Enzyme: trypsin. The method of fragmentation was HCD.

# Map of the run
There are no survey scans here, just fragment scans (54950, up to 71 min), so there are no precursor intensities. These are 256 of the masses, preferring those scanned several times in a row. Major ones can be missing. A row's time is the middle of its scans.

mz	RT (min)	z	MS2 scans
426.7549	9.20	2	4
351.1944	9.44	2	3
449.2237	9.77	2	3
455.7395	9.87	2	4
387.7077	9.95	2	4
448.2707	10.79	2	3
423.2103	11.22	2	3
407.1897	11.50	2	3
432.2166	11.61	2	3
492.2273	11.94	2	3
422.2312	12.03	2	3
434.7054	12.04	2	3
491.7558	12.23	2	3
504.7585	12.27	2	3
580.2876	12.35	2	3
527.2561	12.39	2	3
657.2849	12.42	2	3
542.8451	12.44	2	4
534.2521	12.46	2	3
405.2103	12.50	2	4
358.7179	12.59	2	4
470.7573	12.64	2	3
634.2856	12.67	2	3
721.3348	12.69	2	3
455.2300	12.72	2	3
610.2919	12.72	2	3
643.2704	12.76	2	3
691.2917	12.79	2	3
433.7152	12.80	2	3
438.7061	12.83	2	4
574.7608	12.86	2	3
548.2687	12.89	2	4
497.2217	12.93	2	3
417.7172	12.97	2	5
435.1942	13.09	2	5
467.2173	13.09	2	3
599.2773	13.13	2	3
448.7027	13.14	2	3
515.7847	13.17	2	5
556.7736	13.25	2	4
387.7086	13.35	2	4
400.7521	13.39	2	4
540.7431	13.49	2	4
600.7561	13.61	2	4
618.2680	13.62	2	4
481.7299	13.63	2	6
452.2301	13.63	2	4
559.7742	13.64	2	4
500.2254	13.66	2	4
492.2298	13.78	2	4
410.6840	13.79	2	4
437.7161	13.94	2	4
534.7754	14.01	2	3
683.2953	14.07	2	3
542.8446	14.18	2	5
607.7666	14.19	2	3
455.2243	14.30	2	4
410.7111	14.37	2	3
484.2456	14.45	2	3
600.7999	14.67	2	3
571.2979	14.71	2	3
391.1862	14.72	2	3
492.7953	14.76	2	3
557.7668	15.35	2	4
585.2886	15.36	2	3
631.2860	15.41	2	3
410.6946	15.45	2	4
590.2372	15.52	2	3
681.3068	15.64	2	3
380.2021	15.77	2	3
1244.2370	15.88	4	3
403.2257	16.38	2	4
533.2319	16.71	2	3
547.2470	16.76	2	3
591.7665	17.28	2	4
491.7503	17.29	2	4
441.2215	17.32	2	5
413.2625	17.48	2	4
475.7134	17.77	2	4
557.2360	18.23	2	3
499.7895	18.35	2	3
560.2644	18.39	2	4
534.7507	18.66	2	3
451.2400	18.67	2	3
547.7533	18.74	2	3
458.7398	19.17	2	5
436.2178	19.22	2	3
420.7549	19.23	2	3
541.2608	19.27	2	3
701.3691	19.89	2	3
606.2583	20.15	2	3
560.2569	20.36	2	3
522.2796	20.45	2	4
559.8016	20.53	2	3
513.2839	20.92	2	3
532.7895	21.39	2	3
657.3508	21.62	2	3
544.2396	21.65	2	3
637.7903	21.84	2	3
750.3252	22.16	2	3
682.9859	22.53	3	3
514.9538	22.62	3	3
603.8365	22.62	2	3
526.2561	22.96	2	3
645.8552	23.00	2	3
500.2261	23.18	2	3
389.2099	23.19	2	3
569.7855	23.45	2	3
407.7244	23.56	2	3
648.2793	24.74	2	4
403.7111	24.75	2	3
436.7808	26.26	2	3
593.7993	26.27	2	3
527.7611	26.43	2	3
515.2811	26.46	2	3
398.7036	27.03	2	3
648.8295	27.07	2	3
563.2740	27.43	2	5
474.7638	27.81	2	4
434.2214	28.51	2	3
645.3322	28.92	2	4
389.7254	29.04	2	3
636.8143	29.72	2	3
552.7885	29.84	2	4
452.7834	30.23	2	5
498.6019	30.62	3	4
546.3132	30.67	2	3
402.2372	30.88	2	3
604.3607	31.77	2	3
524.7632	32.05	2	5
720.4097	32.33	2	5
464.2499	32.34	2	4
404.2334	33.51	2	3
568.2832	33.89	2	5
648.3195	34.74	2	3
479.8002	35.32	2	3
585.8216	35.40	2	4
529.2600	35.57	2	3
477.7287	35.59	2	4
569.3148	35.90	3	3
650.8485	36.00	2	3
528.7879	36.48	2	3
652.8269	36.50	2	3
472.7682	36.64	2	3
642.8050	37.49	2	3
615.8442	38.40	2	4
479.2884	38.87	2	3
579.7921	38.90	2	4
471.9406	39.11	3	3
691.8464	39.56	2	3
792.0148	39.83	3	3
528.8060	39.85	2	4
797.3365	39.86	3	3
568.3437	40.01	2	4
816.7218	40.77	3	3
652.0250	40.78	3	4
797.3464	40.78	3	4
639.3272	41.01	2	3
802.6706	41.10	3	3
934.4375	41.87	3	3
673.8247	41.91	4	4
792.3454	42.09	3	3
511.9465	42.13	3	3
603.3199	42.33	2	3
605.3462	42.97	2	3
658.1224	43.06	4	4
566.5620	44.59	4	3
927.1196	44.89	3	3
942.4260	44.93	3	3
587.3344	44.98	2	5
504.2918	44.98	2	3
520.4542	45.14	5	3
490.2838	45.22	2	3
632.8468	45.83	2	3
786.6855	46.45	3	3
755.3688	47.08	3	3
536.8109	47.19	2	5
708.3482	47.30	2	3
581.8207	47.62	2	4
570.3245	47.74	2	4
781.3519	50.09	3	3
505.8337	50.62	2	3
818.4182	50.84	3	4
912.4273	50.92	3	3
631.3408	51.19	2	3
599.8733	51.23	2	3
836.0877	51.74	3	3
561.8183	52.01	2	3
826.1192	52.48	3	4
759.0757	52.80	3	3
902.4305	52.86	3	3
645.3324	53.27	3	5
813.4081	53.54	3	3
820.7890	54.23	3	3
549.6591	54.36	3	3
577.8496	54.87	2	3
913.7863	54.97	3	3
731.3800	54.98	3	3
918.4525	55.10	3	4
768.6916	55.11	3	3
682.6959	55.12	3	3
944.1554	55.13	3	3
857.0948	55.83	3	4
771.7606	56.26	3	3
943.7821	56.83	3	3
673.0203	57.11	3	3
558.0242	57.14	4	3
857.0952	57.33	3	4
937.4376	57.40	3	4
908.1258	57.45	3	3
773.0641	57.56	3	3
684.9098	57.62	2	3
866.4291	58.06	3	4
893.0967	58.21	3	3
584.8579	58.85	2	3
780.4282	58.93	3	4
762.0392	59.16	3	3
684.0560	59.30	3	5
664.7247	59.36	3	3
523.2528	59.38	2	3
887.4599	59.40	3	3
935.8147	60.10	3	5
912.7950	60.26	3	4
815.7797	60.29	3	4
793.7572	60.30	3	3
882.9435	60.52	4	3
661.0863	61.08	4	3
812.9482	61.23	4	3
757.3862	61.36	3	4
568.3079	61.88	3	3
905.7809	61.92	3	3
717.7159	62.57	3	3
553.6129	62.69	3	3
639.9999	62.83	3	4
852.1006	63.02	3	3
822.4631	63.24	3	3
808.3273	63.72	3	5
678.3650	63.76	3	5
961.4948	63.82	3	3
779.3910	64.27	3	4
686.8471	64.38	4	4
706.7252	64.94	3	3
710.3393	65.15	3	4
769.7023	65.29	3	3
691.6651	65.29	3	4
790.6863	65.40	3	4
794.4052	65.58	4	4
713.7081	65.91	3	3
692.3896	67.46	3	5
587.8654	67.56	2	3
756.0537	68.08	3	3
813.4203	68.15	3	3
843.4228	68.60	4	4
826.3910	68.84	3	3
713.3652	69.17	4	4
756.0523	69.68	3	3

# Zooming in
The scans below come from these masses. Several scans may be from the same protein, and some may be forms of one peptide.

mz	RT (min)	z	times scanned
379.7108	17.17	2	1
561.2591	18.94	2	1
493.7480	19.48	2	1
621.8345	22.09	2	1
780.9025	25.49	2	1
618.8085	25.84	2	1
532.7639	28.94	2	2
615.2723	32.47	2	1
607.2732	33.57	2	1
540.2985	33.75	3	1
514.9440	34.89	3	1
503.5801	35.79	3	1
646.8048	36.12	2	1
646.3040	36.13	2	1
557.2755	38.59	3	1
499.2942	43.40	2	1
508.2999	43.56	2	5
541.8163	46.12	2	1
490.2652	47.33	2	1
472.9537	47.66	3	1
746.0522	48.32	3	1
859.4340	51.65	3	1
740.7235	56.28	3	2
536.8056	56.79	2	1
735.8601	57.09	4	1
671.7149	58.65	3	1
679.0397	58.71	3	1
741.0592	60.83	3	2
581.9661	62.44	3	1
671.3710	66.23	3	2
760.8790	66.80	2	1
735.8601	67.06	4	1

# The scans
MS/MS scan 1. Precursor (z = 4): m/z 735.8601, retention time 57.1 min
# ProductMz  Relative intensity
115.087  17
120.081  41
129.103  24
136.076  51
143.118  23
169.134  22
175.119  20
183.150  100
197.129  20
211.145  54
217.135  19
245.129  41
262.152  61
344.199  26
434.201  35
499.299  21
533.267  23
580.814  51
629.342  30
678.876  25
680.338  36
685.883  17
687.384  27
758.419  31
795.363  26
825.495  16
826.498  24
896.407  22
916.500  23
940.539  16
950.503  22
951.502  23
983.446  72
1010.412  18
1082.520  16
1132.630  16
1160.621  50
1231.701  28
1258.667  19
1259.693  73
Possible identities:
1. ATSAAGTIM[Oxidation]TLSSWGTSSVEEVASTGPGIR (prob. 0.60)
What each peak is:
  175.12 y(1)
  499.30 y(5)
  687.38 y(7)
  344.20 y(7)++
  758.42 y(8)
Probable second peptide in the scan: GIM[Oxidation]GYVEEDLVSTDFVGDSR, charge 3, m/z 735.67; its peaks: y(2) 262.15, y(4) 434.20, y(5) 533.27, y(6) 680.34, y(7) 795.36, y(9) 983.45, b(9) 1010.41, y(10) 1082.52

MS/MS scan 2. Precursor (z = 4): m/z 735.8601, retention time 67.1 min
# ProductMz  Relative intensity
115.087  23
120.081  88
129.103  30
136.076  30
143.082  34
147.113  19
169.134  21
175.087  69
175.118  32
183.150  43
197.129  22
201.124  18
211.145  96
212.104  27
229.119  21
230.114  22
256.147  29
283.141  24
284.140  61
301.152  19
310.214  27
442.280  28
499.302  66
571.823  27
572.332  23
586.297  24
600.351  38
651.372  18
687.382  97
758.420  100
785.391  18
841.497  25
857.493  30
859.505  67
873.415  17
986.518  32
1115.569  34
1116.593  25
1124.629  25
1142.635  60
Possible identities:
1. ATSAAGTIM[Oxidation]TLSSWGTSSVEEVASTGPGIR (prob. 0.90)
What each peak is:
  175.12 y(1)
  442.28 y(4)
  499.30 y(5)
  600.35 y(6)
  687.38 y(7)
  758.42 y(8)
  857.49 y(9)
  986.52 y(10)
  1115.57 y(11)
  212.10 int(GPG)
  230.11 int(SAA)
  301.15 int(AAGT)

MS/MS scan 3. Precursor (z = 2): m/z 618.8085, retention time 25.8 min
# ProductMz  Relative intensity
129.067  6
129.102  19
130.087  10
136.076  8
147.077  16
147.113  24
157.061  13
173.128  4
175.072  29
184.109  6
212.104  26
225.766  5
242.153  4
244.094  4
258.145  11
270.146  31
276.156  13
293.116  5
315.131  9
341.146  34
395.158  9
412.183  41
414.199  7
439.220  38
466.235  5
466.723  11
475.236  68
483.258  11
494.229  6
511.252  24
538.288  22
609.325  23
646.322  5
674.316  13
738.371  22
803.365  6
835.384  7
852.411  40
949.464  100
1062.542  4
Possible identities:
1. SSLPNEAVYEK (prob. 0.99)
What each peak is:
  147.11 y(1)
  276.16 y(2)
  439.22 y(3)
  538.29 y(4)
  609.33 y(5)
  738.37 y(6)
  852.41 y(7)
  949.46 y(8)
  475.24 y(8)++
  1062.54 y(9)
  175.07 b(2)
  129.10 y(1)-H2O
  130.09 y(1)-NH3
  258.15 y(2)-H2O
  835.38 y(7)-NH3
  466.24 y(8)-H2O++
  466.72 y(8)-NH3++
  157.06 b(2)-H2O
  270.15 b(3)-H2O
  147.08 a(2)
  184.11 int(PN-CO)
  212.10 int(PN)
  244.09 int(NE)
  293.12 int(YE)
  315.13 int(NEA)
  341.15 int(PNE)
  412.18 int(PNEA)
  414.20 int(NEAV)
  511.25 int(PNEAV)
  674.32 int(PNEAVY)
  136.08 imm Y

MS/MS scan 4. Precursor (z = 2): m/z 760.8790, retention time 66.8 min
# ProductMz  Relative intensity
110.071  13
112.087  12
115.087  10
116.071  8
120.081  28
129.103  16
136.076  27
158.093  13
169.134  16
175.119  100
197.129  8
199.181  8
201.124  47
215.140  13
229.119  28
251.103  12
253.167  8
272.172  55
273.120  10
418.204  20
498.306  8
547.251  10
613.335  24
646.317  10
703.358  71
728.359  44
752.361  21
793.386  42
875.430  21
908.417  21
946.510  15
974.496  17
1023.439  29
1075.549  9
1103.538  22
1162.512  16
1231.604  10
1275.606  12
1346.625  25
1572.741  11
Possible identities:
1. DLLRDDFVEQDR (prob. 0.90)
What each peak is:
  175.12 y(1)
  418.20 y(3)
  547.25 y(4)
  646.32 y(5)
  793.39 y(6)
  908.42 y(7)
  1023.44 y(8)
  703.36 y(11)++
  229.12 b(2)
  498.31 b(4)
  613.34 b(5)
  728.36 b(6)
  875.43 b(7)
  974.50 b(8)
  1103.54 b(9)
  1231.60 b(10)
  1346.63 b(11)
  158.09 y(1)-NH3
  273.12 y(2)-NH3
  1162.51 y(9)-NH3
  1275.61 y(10)-NH3
  201.12 a(2)
  1075.55 a(9)
  752.36 parent-NH3++
  112.09 imm R-NH3
  120.08 imm F

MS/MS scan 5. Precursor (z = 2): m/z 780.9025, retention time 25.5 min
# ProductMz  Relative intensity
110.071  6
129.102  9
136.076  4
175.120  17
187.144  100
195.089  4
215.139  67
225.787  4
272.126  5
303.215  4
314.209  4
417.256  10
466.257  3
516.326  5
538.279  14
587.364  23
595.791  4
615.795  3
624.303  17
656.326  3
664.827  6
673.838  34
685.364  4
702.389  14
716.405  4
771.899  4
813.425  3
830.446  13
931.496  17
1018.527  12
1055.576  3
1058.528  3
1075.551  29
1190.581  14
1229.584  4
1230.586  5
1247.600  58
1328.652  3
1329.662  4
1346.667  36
Possible identities:
1. TIVGDGSTQDAVNKR (prob. 0.99)
What each peak is:
  175.12 y(1)
  303.22 y(2)
  417.26 y(3)
  516.33 y(4)
  587.36 y(5)
  702.39 y(6)
  830.45 y(7)
  931.50 y(8)
  466.26 y(8)++
  1018.53 y(9)
  1075.55 y(10)
  538.28 y(10)++
  1190.58 y(11)
  595.79 y(11)++
  1247.60 y(12)
  624.30 y(12)++
  1346.67 y(13)
  673.84 y(13)++
  215.14 b(2)
  314.21 b(3)
  685.36 y(6)-NH3
  813.43 y(7)-NH3
  1058.53 y(10)-NH3
  1229.58 y(12)-H2O
  615.80 y(12)-NH3++
  1328.65 y(13)-H2O
  664.83 y(13)-H2O++
  187.14 a(2)
  771.90 parent-H2O++
  272.13 int(VGD)
  1230.59 y(12)-H2O iso1
  1329.66 y(13)-H2O iso1

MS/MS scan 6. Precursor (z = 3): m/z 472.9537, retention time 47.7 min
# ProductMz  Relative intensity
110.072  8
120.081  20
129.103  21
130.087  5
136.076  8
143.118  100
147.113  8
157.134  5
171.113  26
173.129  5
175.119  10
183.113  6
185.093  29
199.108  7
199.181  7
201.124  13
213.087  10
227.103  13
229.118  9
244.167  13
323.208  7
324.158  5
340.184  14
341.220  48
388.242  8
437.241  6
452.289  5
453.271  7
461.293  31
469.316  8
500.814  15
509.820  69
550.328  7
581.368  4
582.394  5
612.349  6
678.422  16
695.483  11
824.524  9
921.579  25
Possible identities:
1. GLLDPPELIKPPK (prob. 0.99)
What each peak is:
  147.11 y(1)
  244.17 y(2)
  341.22 y(3)
  469.32 y(4)
  582.39 y(5)
  695.48 y(6)
  824.52 y(7)
  921.58 y(8)
  461.29 y(8)++
  509.82 y(9)++
  171.11 b(2)
  129.10 y(1)-H2O
  130.09 y(1)-NH3
  323.21 y(3)-H2O
  452.29 y(4)-NH3
  500.81 y(9)-H2O++
  143.12 a(2)
  185.09 int(DP-CO)
  199.11 int(PE-CO)
  201.12 int(LD-CO)
  213.09 int(DP)
  227.10 int(PE)
  229.12 int(LD)
  324.16 int(PPE)
  437.24 int(PPEL)
  453.27 int(PELI)
  550.33 int(PPELI)
  581.37 int(PELIK)
  678.42 int(PPELIK)

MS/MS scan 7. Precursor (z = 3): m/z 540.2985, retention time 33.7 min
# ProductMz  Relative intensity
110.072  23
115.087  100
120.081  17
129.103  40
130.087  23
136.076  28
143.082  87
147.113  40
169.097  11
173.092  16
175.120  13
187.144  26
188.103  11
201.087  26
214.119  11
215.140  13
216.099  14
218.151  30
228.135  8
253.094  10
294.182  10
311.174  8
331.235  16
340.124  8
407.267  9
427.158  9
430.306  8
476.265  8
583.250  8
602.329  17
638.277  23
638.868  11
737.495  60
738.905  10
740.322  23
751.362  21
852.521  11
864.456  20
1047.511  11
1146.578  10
Possible identities:
1. AAAELSSHDPPIVLAK (prob. 0.99)
What each peak is:
  147.11 y(1)
  218.15 y(2)
  331.24 y(3)
  430.31 y(4)
  737.50 y(7)
  852.52 y(8)
  638.87 y(12)++
  738.91 y(14)++
  143.08 b(2)
  214.12 b(3)
  129.10 y(1)-H2O
  130.09 y(1)-NH3
  115.09 a(2)
  173.09 int(AE-CO)
  201.09 int(AE)
  253.09 int(HD)
  340.12 int(SHD)
  407.27 int(PPIV)
  427.16 int(SSHD)
  110.07 imm H

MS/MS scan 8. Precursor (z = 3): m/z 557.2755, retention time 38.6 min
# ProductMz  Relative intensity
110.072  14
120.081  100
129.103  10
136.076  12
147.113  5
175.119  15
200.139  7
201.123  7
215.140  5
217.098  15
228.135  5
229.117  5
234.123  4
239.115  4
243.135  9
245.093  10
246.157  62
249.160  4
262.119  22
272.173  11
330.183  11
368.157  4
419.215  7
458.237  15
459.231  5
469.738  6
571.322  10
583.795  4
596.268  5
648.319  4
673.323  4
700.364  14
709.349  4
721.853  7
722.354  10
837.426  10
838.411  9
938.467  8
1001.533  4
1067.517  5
Possible identities:
1. FNIEVETHEIPDAR (prob. 0.99)
What each peak is:
  175.12 y(1)
  246.16 y(2)
  458.24 y(4)
  571.32 y(5)
  700.36 y(6)
  837.43 y(7)
  419.22 y(7)++
  938.47 y(8)
  469.74 y(8)++
  1067.52 y(9)
  583.80 y(10)++
  648.32 y(11)++
  262.12 b(2)
  245.09 b(2)-NH3
  234.12 a(2)
  200.14 int(NI-CO)
  201.12 int(EV-CO)
  215.14 int(IE-CO)
  228.14 int(NI)
  229.12 int(EV)
  239.12 int(TH)
  243.14 int(IE)
  368.16 int(ETH)
  110.07 imm H
  120.08 imm F

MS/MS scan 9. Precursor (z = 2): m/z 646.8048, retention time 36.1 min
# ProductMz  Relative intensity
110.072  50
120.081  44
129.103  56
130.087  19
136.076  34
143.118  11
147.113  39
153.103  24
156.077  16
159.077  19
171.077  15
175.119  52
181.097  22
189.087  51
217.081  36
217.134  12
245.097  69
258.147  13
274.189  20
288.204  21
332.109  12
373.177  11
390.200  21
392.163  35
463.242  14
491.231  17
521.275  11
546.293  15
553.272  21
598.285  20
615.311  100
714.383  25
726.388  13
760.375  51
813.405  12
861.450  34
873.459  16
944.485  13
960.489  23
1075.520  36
Possible identities:
1. SEDSLNGWEVR as its M+1 isotope (prob. 0.99)
What each peak is:
  175.12 y(1)
  274.19 y(2)
  760.38 y(6)
  873.46 y(7)
  960.49 y(8)
  1075.52 y(9)
  217.08 b(2)
  332.11 b(3)
  189.09 a(2)

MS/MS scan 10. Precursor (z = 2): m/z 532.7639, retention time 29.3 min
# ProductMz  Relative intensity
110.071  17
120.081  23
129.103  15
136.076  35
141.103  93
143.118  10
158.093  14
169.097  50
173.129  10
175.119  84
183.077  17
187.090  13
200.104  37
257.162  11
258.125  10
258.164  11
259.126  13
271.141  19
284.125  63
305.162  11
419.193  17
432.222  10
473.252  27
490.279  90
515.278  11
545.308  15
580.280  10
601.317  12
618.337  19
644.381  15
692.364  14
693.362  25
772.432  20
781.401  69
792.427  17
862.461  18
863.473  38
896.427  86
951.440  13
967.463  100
Possible identities:
1. PADYQPAFR (prob. 0.99)
What each peak is:
  175.12 y(1)
  490.28 y(4)
  618.34 y(5)
  781.40 y(6)
  896.43 y(7)
  967.46 y(8)
  169.10 b(2)
  284.13 b(3)
  158.09 y(1)-NH3
  305.16 y(2)-NH3
  473.25 y(4)-NH3
  141.10 a(2)
  120.08 imm F
  136.08 imm Y

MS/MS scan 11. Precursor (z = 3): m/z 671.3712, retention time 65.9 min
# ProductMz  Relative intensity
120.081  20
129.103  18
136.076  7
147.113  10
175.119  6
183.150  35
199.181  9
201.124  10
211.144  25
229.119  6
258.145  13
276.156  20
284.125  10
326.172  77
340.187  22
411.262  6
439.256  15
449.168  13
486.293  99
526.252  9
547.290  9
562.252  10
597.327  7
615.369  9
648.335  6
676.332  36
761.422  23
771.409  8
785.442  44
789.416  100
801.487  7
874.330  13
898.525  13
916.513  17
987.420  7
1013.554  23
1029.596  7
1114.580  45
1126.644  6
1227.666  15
Possible identities:
1. KVDGFEIPLDLIGEPLEK (prob. 0.99)
What each peak is:
  147.11 y(1)
  276.16 y(2)
  486.29 y(4)
  785.44 y(7)
  898.53 y(8)
  1013.55 y(9)
  1126.64 y(10)
  547.29 b(5)
  676.33 b(6)
  789.42 b(7)
  1114.58 b(10)
  1227.67 b(11)
  129.10 y(1)-H2O
  258.15 y(2)-H2O
  597.33 y(5)-H2O
  211.14 b(2)-NH3
  326.17 b(3)-NH3
  771.41 b(7)-H2O
  648.34 a(6)
  761.42 a(7)
  201.12 int(LD-CO)
  229.12 int(LD)
  284.13 int(GEP)
  340.19 int(EIP)
  439.26 int(IPLD)
  449.17 int(DGFE)
  120.08 imm F

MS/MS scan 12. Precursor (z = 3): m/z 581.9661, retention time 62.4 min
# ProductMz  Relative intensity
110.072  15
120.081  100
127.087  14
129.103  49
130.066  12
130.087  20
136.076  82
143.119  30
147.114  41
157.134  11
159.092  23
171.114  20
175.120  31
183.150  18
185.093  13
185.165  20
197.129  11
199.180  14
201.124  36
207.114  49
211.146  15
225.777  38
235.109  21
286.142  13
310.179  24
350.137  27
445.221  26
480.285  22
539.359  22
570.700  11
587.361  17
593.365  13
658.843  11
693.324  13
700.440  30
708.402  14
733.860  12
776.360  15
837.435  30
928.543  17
Possible identities:
1. VPFYGETLEDLGLYK (prob. 0.99)
What each peak is:
  147.11 y(1)
  310.18 y(2)
  480.29 y(4)
  593.37 y(5)
  708.40 y(6)
  837.44 y(7)
  197.13 b(2)
  693.32 b(6)
  129.10 y(1)-H2O
  130.09 y(1)-NH3
  776.36 b(7)-H2O
  286.14 int(DLG)
  350.14 int(YGE)
  120.08 imm F
  136.08 imm Y

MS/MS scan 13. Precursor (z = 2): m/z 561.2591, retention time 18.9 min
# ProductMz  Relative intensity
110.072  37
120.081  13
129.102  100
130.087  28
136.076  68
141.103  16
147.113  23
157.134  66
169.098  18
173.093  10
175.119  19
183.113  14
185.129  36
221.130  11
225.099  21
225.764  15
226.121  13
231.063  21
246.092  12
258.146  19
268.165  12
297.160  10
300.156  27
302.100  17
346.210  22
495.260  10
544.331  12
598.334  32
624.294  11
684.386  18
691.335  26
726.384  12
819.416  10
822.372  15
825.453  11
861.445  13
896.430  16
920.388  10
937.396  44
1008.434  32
Possible identities:
1. IADMESEAQK (prob. 0.99)
What each peak is:
  147.11 y(1)
  346.21 y(3)
  691.34 y(6)
  822.37 y(7)
  937.40 y(8)
  1008.43 y(9)
  185.13 b(2)
  300.16 b(3)
  129.10 y(1)-H2O
  130.09 y(1)-NH3
  258.15 y(2)-NH3
  157.13 a(2)

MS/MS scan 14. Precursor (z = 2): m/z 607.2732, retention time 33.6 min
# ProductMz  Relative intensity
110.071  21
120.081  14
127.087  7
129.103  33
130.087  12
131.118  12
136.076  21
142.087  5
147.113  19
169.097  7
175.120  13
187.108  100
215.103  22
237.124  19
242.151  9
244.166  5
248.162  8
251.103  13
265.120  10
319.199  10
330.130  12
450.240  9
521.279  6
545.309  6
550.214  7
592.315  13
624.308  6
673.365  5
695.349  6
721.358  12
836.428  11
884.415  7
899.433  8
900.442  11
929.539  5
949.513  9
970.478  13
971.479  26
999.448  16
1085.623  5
Possible identities:
1. DVDYEAAMATK (prob. 0.99)
What each peak is:
  147.11 y(1)
  248.16 y(2)
  319.20 y(3)
  450.24 y(4)
  521.28 y(5)
  592.32 y(6)
  721.36 y(7)
  884.42 y(8)
  999.45 y(9)
  215.10 b(2)
  330.13 b(3)
  129.10 y(1)-H2O
  130.09 y(1)-NH3
  187.11 a(2)
  136.08 imm Y

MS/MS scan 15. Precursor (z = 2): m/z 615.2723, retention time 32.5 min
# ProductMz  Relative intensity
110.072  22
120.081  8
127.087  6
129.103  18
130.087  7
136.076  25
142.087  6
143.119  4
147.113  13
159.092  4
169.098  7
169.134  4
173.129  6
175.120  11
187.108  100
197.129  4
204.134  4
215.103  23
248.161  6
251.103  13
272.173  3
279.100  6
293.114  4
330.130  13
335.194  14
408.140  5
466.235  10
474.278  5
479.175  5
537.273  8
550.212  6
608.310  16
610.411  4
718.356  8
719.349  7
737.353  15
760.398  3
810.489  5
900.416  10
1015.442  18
Relative to scan 14, this peptide measures about 16.00 Da heavier. Recurring here: scan 14's b(2), b(3), y(1) and y(2). Shifted by that mass: that scan's y(4) to 466.24, y(5) to 537.27, y(6) to 608.31, y(7) to 737.35, y(8) to 900.42.
Possible identities:
1. DVDYEAAM[Oxidation]ATK (prob. 0.99)
What each peak is:
  147.11 y(1)
  248.16 y(2)
  466.24 y(4)
  537.27 y(5)
  608.31 y(6)
  737.35 y(7)
  900.42 y(8)
  1015.44 y(9)
  215.10 b(2)
  330.13 b(3)
  129.10 y(1)-H2O
  130.09 y(1)-NH3
  187.11 a(2)
  251.10 int(DY-CO)
  279.10 int(DY)
  293.11 int(YE)
  408.14 int(DYE)
  479.18 int(DYEA)
  136.08 imm Y

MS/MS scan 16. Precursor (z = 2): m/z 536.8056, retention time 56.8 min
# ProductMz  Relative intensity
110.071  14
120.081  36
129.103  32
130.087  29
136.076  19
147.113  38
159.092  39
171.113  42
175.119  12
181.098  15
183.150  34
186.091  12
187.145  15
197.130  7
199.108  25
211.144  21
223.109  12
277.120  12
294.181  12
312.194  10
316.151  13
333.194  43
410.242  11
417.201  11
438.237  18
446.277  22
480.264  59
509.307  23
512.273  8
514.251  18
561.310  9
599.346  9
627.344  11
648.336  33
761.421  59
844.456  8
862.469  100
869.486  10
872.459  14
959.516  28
Possible identities:
1. LPTLSDLWK (prob. 0.99)
What each peak is:
  147.11 y(1)
  333.19 y(2)
  446.28 y(3)
  561.31 y(4)
  648.34 y(5)
  761.42 y(6)
  862.47 y(7)
  959.52 y(8)
  480.26 y(8)++
  211.14 b(2)
  312.19 b(3)
  129.10 y(1)-H2O
  130.09 y(1)-NH3
  844.46 y(7)-H2O
  294.18 b(3)-H2O
  183.15 a(2)
  171.11 int(PT-CO)
  181.10 int(PT-H2O)
  199.11 int(PT)
  316.15 int(LSD)
  417.20 int(TLSD)
  514.25 int(PTLSD)
  159.09 imm W

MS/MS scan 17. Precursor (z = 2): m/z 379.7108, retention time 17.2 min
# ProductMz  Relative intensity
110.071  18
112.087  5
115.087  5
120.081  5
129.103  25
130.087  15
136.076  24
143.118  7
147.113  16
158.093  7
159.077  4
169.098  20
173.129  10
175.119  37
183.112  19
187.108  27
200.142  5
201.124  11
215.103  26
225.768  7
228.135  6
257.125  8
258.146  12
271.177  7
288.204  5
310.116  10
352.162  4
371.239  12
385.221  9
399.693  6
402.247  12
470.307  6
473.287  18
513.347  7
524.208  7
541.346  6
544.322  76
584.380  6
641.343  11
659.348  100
Possible identities:
1. VDAANIR (prob. 0.98)
What each peak is:
  175.12 y(1)
  288.20 y(2)
  402.25 y(3)
  473.29 y(4)
  544.32 y(5)
  659.35 y(6)
  215.10 b(2)
  158.09 y(1)-NH3
  271.18 y(2)-NH3
  385.22 y(3)-NH3
  641.34 y(6)-H2O
  187.11 a(2)
  258.15 a(3)
  228.14 int(NI)
  257.13 int(AAN)
  112.09 imm R-NH3

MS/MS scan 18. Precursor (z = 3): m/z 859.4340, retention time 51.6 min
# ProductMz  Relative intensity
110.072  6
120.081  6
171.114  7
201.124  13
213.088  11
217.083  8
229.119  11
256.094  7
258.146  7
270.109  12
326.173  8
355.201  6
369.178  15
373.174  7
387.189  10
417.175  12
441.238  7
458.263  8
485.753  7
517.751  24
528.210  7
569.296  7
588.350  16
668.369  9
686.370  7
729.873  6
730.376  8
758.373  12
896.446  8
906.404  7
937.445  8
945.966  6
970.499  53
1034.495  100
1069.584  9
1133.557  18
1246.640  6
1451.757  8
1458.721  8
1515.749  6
Possible identities:
1. LGSEVTVVEFGPDIVPSM[Oxidation]DGEVRK (prob. 0.99)
What each peak is:
  588.35 y(5)
  937.45 y(8)
  1034.50 y(9)
  517.75 y(9)++
  1133.56 y(10)
  1246.64 y(11)
  1458.72 y(13)
  729.87 y(13)++
  1515.75 y(14)
  758.37 y(14)++
  896.45 y(16)++
  945.97 y(17)++
  171.11 b(2)
  258.15 b(3)
  387.19 b(4)
  686.37 b(7)
  970.50 y(9)-CH4SO
  485.75 y(9)-CH4SO++
  1451.76 y(14)-CH4SO
  369.18 b(4)-H2O
  569.30 b(6)-H2O
  668.37 b(7)-H2O
  201.12 int(VT)
  213.09 int(PD)
  217.08 int(SE)
  229.12 int(EV)
  270.11 int(GPD)
  326.17 int(PDI)
  373.17 int(GSEV)
  417.18 int(FGPD)
  120.08 imm F
  730.38 y(13)++ iso1

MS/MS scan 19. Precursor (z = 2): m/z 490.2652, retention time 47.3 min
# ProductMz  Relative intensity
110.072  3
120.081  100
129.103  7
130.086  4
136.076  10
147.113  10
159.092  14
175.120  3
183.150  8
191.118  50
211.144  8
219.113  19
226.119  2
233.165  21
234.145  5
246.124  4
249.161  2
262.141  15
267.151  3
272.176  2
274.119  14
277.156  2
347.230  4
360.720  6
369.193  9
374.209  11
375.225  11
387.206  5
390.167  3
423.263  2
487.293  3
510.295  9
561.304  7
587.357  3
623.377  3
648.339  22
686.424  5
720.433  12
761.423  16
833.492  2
Possible identities:
1. AFISWIDK (prob. 0.99)
What each peak is:
  147.11 y(1)
  262.14 y(2)
  375.23 y(3)
  561.30 y(4)
  648.34 y(5)
  761.42 y(6)
  219.11 b(2)
  129.10 y(1)-H2O
  130.09 y(1)-NH3
  191.12 a(2)
  246.12 int(SW-CO)
  274.12 int(SW)
  369.19 int(ISW-H2O)
  387.21 int(ISW)
  120.08 imm F
  159.09 imm W

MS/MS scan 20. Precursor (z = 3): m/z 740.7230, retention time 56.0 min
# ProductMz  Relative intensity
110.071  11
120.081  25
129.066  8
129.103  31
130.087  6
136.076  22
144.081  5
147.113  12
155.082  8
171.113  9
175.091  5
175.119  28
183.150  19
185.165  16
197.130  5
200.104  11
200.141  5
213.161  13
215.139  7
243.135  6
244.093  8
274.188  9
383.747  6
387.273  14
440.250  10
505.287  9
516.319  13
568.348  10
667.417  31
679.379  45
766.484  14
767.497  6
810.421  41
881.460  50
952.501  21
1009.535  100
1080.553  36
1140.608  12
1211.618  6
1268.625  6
Possible identities:
1. KVSGPVVVADGMAGAAMYELVR (prob. 0.99)
What each peak is:
  175.12 y(1)
  274.19 y(2)
  387.27 y(3)
  516.32 y(4)
  679.38 y(5)
  810.42 y(6)
  881.46 y(7)
  952.50 y(8)
  1080.55 y(10)
  1268.63 y(12)
  568.35 b(6)
  667.42 b(7)
  766.48 b(8)
  383.75 b(8)++
  505.29 b(11)++
  1140.61 b(12)
  129.07 int(AG)
  155.08 int(GP)
  171.11 int(VA)
  185.17 int(LV-CO)
  197.13 int(PV)
  200.10 int(AGA)
  213.16 int(LV)
  215.14 int(EL-CO)
  243.14 int(EL)
  244.09 int(ADG)
  136.08 imm Y

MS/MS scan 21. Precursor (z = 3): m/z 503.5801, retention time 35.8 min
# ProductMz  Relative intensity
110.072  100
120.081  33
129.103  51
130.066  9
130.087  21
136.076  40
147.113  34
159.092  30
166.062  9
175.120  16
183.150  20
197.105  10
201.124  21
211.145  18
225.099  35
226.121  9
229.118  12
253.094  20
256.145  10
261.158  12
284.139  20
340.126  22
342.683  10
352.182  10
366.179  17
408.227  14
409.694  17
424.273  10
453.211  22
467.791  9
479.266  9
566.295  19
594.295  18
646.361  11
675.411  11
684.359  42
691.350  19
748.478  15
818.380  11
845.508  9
Possible identities:
1. SHDILHDPWFNK (prob. 0.99)
What each peak is:
  147.11 y(1)
  261.16 y(2)
  408.23 y(3)
  225.10 b(2)
  340.13 b(3)
  453.21 b(4)
  566.30 b(5)
  352.18 b(6)++
  818.38 b(7)
  409.69 b(7)++
  129.10 y(1)-H2O
  130.09 y(1)-NH3
  197.11 a(2)
  201.12 int(DI-CO)
  229.12 int(DI)
  253.09 int(HD)
  256.15 int(PW-CO)
  284.14 int(PW)
  366.18 int(HDI)
  110.07 imm H
  120.08 imm F
  159.09 imm W

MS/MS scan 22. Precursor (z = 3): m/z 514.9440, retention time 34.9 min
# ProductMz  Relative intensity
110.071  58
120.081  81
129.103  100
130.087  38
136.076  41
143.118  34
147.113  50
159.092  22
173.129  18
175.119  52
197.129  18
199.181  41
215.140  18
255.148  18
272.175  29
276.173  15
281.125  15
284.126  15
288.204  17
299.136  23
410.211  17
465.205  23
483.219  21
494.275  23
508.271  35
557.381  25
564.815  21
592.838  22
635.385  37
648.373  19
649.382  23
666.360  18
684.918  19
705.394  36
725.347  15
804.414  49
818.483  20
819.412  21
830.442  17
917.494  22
Possible identities:
1. PSNPSIELGPEFKK (prob. 0.90)
Source protein: UTP--glucose-1-phosphate uridylyltransferase (CFC21_046993, A0A9R1H801)
What each peak is:
  147.11 y(1)
  648.37 y(5)
  705.39 y(6)
  818.48 y(7)
  299.14 b(3)
  483.22 b(5)
  725.35 b(7)
  129.10 y(1)-H2O
  130.09 y(1)-NH3
  281.13 b(3)-H2O
  465.21 b(5)-H2O
  284.13 int(GPE)
  120.08 imm F

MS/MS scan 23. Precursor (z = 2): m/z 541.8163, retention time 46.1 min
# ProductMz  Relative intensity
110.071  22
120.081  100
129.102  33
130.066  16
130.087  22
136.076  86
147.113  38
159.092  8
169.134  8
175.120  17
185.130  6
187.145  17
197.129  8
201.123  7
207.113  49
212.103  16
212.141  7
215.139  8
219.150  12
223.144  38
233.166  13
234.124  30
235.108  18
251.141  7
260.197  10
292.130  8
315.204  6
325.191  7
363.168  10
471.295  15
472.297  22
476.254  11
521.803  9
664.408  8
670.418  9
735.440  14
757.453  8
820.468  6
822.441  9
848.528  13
Possible identities:
1. YALAYQLLK (prob. 0.99)
What each peak is:
  147.11 y(1)
  260.20 y(2)
  664.41 y(5)
  735.44 y(6)
  848.53 y(7)
  235.11 b(2)
  129.10 y(1)-H2O
  130.09 y(1)-NH3
  207.11 a(2)
  363.17 int(AYQ)
  476.25 int(LAYQ)
  136.08 imm Y

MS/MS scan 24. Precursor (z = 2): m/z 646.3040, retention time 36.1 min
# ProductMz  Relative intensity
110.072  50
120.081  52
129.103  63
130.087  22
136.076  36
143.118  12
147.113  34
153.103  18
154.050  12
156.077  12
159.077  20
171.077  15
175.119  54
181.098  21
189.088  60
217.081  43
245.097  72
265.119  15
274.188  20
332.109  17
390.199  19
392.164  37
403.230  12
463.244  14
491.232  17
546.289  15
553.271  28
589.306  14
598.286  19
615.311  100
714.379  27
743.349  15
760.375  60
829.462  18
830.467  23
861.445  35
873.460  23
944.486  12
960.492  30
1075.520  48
Possible identities:
1. SEDSLNGWEVR (prob. 0.90)
What each peak is:
  175.12 y(1)
  274.19 y(2)
  403.23 y(3)
  589.31 y(4)
  760.38 y(6)
  873.46 y(7)
  960.49 y(8)
  1075.52 y(9)
  217.08 b(2)
  332.11 b(3)
  743.35 y(6)-NH3
  189.09 a(2)

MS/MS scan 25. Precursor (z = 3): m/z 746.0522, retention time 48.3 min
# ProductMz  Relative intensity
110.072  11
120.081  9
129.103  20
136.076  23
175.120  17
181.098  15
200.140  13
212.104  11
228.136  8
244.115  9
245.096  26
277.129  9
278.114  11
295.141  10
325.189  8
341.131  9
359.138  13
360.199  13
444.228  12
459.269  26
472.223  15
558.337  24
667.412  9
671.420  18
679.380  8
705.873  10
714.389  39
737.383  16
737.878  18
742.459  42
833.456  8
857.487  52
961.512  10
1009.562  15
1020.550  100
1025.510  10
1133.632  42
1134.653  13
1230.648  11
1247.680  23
Compared with scan 20, the neutral mass is about 15.99 Da heavier. Shared peaks include scan 20's b(7), y(1) and y(5).
Possible identities:
1. KVSGPVVVADGMAGAAM[Oxidation]YELVR (prob. 0.90)
What each peak is:
  175.12 y(1)
  679.38 y(5)
  1025.51 y(9)
  667.41 b(7)
  1009.56 b(11)
  705.87 b(16)++
  833.46 y(7)-CH4SO
  961.51 y(9)-CH4SO
  136.08 imm Y

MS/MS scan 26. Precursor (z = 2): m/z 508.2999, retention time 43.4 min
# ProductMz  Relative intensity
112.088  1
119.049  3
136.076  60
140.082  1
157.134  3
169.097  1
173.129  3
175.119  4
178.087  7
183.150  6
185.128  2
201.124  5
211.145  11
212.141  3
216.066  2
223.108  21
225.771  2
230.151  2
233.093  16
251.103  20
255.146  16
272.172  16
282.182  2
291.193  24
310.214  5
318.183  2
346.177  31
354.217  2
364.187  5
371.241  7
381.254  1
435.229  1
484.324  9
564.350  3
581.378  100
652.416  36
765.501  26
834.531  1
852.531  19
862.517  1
Possible identities:
1. YSLAPLVPR (prob. 0.99)
What each peak is:
  175.12 y(1)
  272.17 y(2)
  371.24 y(3)
  484.32 y(4)
  581.38 y(5)
  291.19 y(5)++
  652.42 y(6)
  765.50 y(7)
  852.53 y(8)
  251.10 b(2)
  364.19 b(3)
  435.23 b(4)
  255.15 y(2)-NH3
  354.22 y(3)-NH3
  564.35 y(5)-NH3
  233.09 b(2)-H2O
  346.18 b(3)-H2O
  223.11 a(2)
  157.13 int(LA-CO)
  169.10 int(AP)
  173.13 int(SL-CO)
  183.15 int(PL-CO)
  185.13 int(LA)
  201.12 int(SL)
  211.15 int(PL)
  282.18 int(LAP)
  310.21 int(PLV)
  112.09 imm R-NH3
  136.08 imm Y

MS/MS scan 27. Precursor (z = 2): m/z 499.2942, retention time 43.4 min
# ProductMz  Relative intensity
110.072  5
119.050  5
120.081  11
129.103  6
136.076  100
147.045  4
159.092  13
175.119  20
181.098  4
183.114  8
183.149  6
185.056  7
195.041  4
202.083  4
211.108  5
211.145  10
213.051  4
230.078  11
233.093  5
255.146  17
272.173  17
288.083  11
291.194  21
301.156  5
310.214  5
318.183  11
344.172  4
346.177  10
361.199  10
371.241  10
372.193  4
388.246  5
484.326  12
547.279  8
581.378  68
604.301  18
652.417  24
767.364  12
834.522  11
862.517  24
Against scan 26, the neutral mass is about 18.01 Da lighter. Recurring here: scan 26's y(1), y(2), y(3), y(4), y(5), y(5)++ and y(6). Shifted by that mass: scan 26's b(2) to 233.09, b(3) to 346.18, y(8) to 834.52.
Possible identities:
1. YS[Dehydrated]LAPLVPR (prob. 0.90)
What each peak is:
  175.12 y(1)
  272.17 y(2)
  371.24 y(3)
  484.33 y(4)
  581.38 y(5)
  291.19 y(5)++
  652.42 y(6)
  834.52 y(8)
  233.09 b(2)
  346.18 b(3)
  255.15 y(2)-NH3
  318.18 a(3)
  183.11 int(S[Dehydrated]L)
  183.15 int(PL-CO)
  211.15 int(PL)
  310.21 int(PLV)
  136.08 imm Y

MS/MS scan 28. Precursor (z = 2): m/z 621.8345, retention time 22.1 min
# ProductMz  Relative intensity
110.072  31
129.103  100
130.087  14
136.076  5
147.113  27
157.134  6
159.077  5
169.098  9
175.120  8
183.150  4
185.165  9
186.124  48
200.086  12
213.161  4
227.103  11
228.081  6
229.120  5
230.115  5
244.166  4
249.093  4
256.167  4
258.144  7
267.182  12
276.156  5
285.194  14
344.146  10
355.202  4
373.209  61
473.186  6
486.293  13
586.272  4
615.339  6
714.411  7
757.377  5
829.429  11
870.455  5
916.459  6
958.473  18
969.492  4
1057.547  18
Possible identities:
1. GKVEDVELPEK (prob. 0.99)
What each peak is:
  147.11 y(1)
  276.16 y(2)
  373.21 y(3)
  486.29 y(4)
  615.34 y(5)
  714.41 y(6)
  829.43 y(7)
  958.47 y(8)
  1057.55 y(9)
  186.12 b(2)
  285.19 b(3)
  757.38 b(7)
  870.46 b(8)
  129.10 y(1)-H2O
  130.09 y(1)-NH3
  258.14 y(2)-H2O
  355.20 y(3)-H2O
  169.10 b(2)-NH3
  267.18 b(3)-H2O
  227.10 int(PE)
  229.12 int(VE)
  344.15 int(VED)
  473.19 int(EDVE)

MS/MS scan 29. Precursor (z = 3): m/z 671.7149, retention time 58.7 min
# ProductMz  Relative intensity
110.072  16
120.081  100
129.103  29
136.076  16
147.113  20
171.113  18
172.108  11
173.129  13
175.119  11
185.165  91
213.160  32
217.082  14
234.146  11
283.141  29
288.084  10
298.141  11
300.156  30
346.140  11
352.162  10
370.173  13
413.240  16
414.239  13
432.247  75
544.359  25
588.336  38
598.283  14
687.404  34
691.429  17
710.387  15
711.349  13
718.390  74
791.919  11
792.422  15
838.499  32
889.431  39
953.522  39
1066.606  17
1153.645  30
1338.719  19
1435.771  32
Possible identities:
1. LGELLSSGQLTNIVGVPTSK (prob. 0.45)
2. LGELISSGQLTNIVGVPTSK (prob. 0.45)
What each peak is under the best match:
  147.11 y(1)
  234.15 y(2)
  432.25 y(4)
  588.34 y(6)
  687.40 y(7)
  171.11 b(2)
  300.16 b(3)
  413.24 b(4)
  129.10 y(1)-H2O
  414.24 y(4)-H2O

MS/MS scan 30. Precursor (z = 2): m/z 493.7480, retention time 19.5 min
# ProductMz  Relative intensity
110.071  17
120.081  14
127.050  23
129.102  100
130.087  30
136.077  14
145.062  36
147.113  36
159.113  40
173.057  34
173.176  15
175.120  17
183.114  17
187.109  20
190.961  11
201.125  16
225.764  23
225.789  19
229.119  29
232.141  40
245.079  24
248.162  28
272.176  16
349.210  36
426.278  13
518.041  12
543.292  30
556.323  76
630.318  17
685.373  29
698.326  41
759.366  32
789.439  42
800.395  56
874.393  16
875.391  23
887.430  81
Possible identities:
1. VSDEGGGIPR (prob. 0.99)
What each peak is:
  175.12 y(1)
  272.18 y(2)
  556.32 y(6)
  685.37 y(7)
  800.40 y(8)
  887.43 y(9)
  187.11 b(2)
  159.11 a(2)

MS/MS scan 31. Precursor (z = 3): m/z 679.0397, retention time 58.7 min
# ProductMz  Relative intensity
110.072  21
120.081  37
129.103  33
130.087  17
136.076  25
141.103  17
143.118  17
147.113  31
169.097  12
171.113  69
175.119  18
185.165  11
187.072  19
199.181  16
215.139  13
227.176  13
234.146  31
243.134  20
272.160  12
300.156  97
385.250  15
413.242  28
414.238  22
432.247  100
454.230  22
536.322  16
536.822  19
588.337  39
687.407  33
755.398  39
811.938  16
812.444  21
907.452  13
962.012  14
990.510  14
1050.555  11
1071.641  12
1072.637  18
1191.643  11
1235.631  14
Possible identities: none found

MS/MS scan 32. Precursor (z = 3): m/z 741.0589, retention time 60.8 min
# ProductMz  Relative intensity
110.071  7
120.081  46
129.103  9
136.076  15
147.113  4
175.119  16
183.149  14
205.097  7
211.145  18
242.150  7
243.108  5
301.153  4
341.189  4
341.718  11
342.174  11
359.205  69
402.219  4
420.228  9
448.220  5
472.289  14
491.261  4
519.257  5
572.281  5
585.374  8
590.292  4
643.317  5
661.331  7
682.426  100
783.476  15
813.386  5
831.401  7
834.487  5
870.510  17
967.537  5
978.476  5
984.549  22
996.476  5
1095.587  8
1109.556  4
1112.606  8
Possible identities:
1. FGSGVAAASTFLQNSTPLIPSR (prob. 0.99)
What each peak is:
  175.12 y(1)
  359.21 y(3)
  472.29 y(4)
  585.37 y(5)
  682.43 y(6)
  341.72 y(6)++
  783.48 y(7)
  870.51 y(8)
  984.55 y(9)
  1112.61 y(10)
  205.10 b(2)
  448.22 b(5)
  519.26 b(6)
  590.29 b(7)
  661.33 b(8)
  996.48 b(11)
  1109.56 b(12)
  342.17 y(3)-NH3
  1095.59 y(10)-NH3
  572.28 b(7)-H2O
  643.32 b(8)-H2O
  831.40 b(10)-H2O
  978.48 b(11)-H2O
  420.23 a(5)
  491.26 a(6)
  183.15 int(PL-CO)
  211.15 int(PL)
  242.15 int(LQ)
  243.11 int(QN)
  301.15 int(GSGV)
  120.08 imm F

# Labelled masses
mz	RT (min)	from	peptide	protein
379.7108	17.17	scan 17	VDAANIR	-
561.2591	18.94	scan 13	IADMESEAQK	-
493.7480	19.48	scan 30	VSDEGGGIPR	-
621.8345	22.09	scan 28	GKVEDVELPEK	-
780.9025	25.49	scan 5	TIVGDGSTQDAVNKR	-
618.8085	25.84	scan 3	SSLPNEAVYEK	-
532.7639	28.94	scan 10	PADYQPAFR	-
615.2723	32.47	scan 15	DVDYEAAM[Oxidation]ATK	-
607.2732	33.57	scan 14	DVDYEAAMATK	-
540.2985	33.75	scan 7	AAAELSSHDPPIVLAK	-
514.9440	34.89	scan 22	PSNPSIELGPEFKK	UTP--glucose-1-phosphate uridylyltransferase (A0A9R1H801)
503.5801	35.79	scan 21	SHDILHDPWFNK	-
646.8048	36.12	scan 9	SEDSLNGWEVR as its M+1 isotope	-
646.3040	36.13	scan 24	SEDSLNGWEVR	-
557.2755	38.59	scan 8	FNIEVETHEIPDAR	-
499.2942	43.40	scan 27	YS[Dehydrated]LAPLVPR	-
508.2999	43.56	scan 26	YSLAPLVPR	-
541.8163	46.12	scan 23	YALAYQLLK	-
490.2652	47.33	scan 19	AFISWIDK	-
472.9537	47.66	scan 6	GLLDPPELIKPPK	-
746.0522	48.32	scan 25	KVSGPVVVADGMAGAAM[Oxidation]YELVR	-
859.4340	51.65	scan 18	LGSEVTVVEFGPDIVPSM[Oxidation]DGEVRK	-
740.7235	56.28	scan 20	KVSGPVVVADGMAGAAMYELVR	-
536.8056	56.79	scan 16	LPTLSDLWK	-
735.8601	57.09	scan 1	ATSAAGTIM[Oxidation]TLSSWGTSSVEEVASTGPGIR (uncertain)	-
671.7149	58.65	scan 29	LGELLSSGQLTNIVGVPTSK (I or L uncertain)	-
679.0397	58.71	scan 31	not assigned	-
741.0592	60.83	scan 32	FGSGVAAASTFLQNSTPLIPSR	-
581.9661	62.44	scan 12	VPFYGETLEDLGLYK	-
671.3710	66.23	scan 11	KVDGFEIPLDLIGEPLEK	-
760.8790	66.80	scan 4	DLLRDDFVEQDR	-
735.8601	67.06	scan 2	ATSAAGTIM[Oxidation]TLSSWGTSSVEEVASTGPGIR	-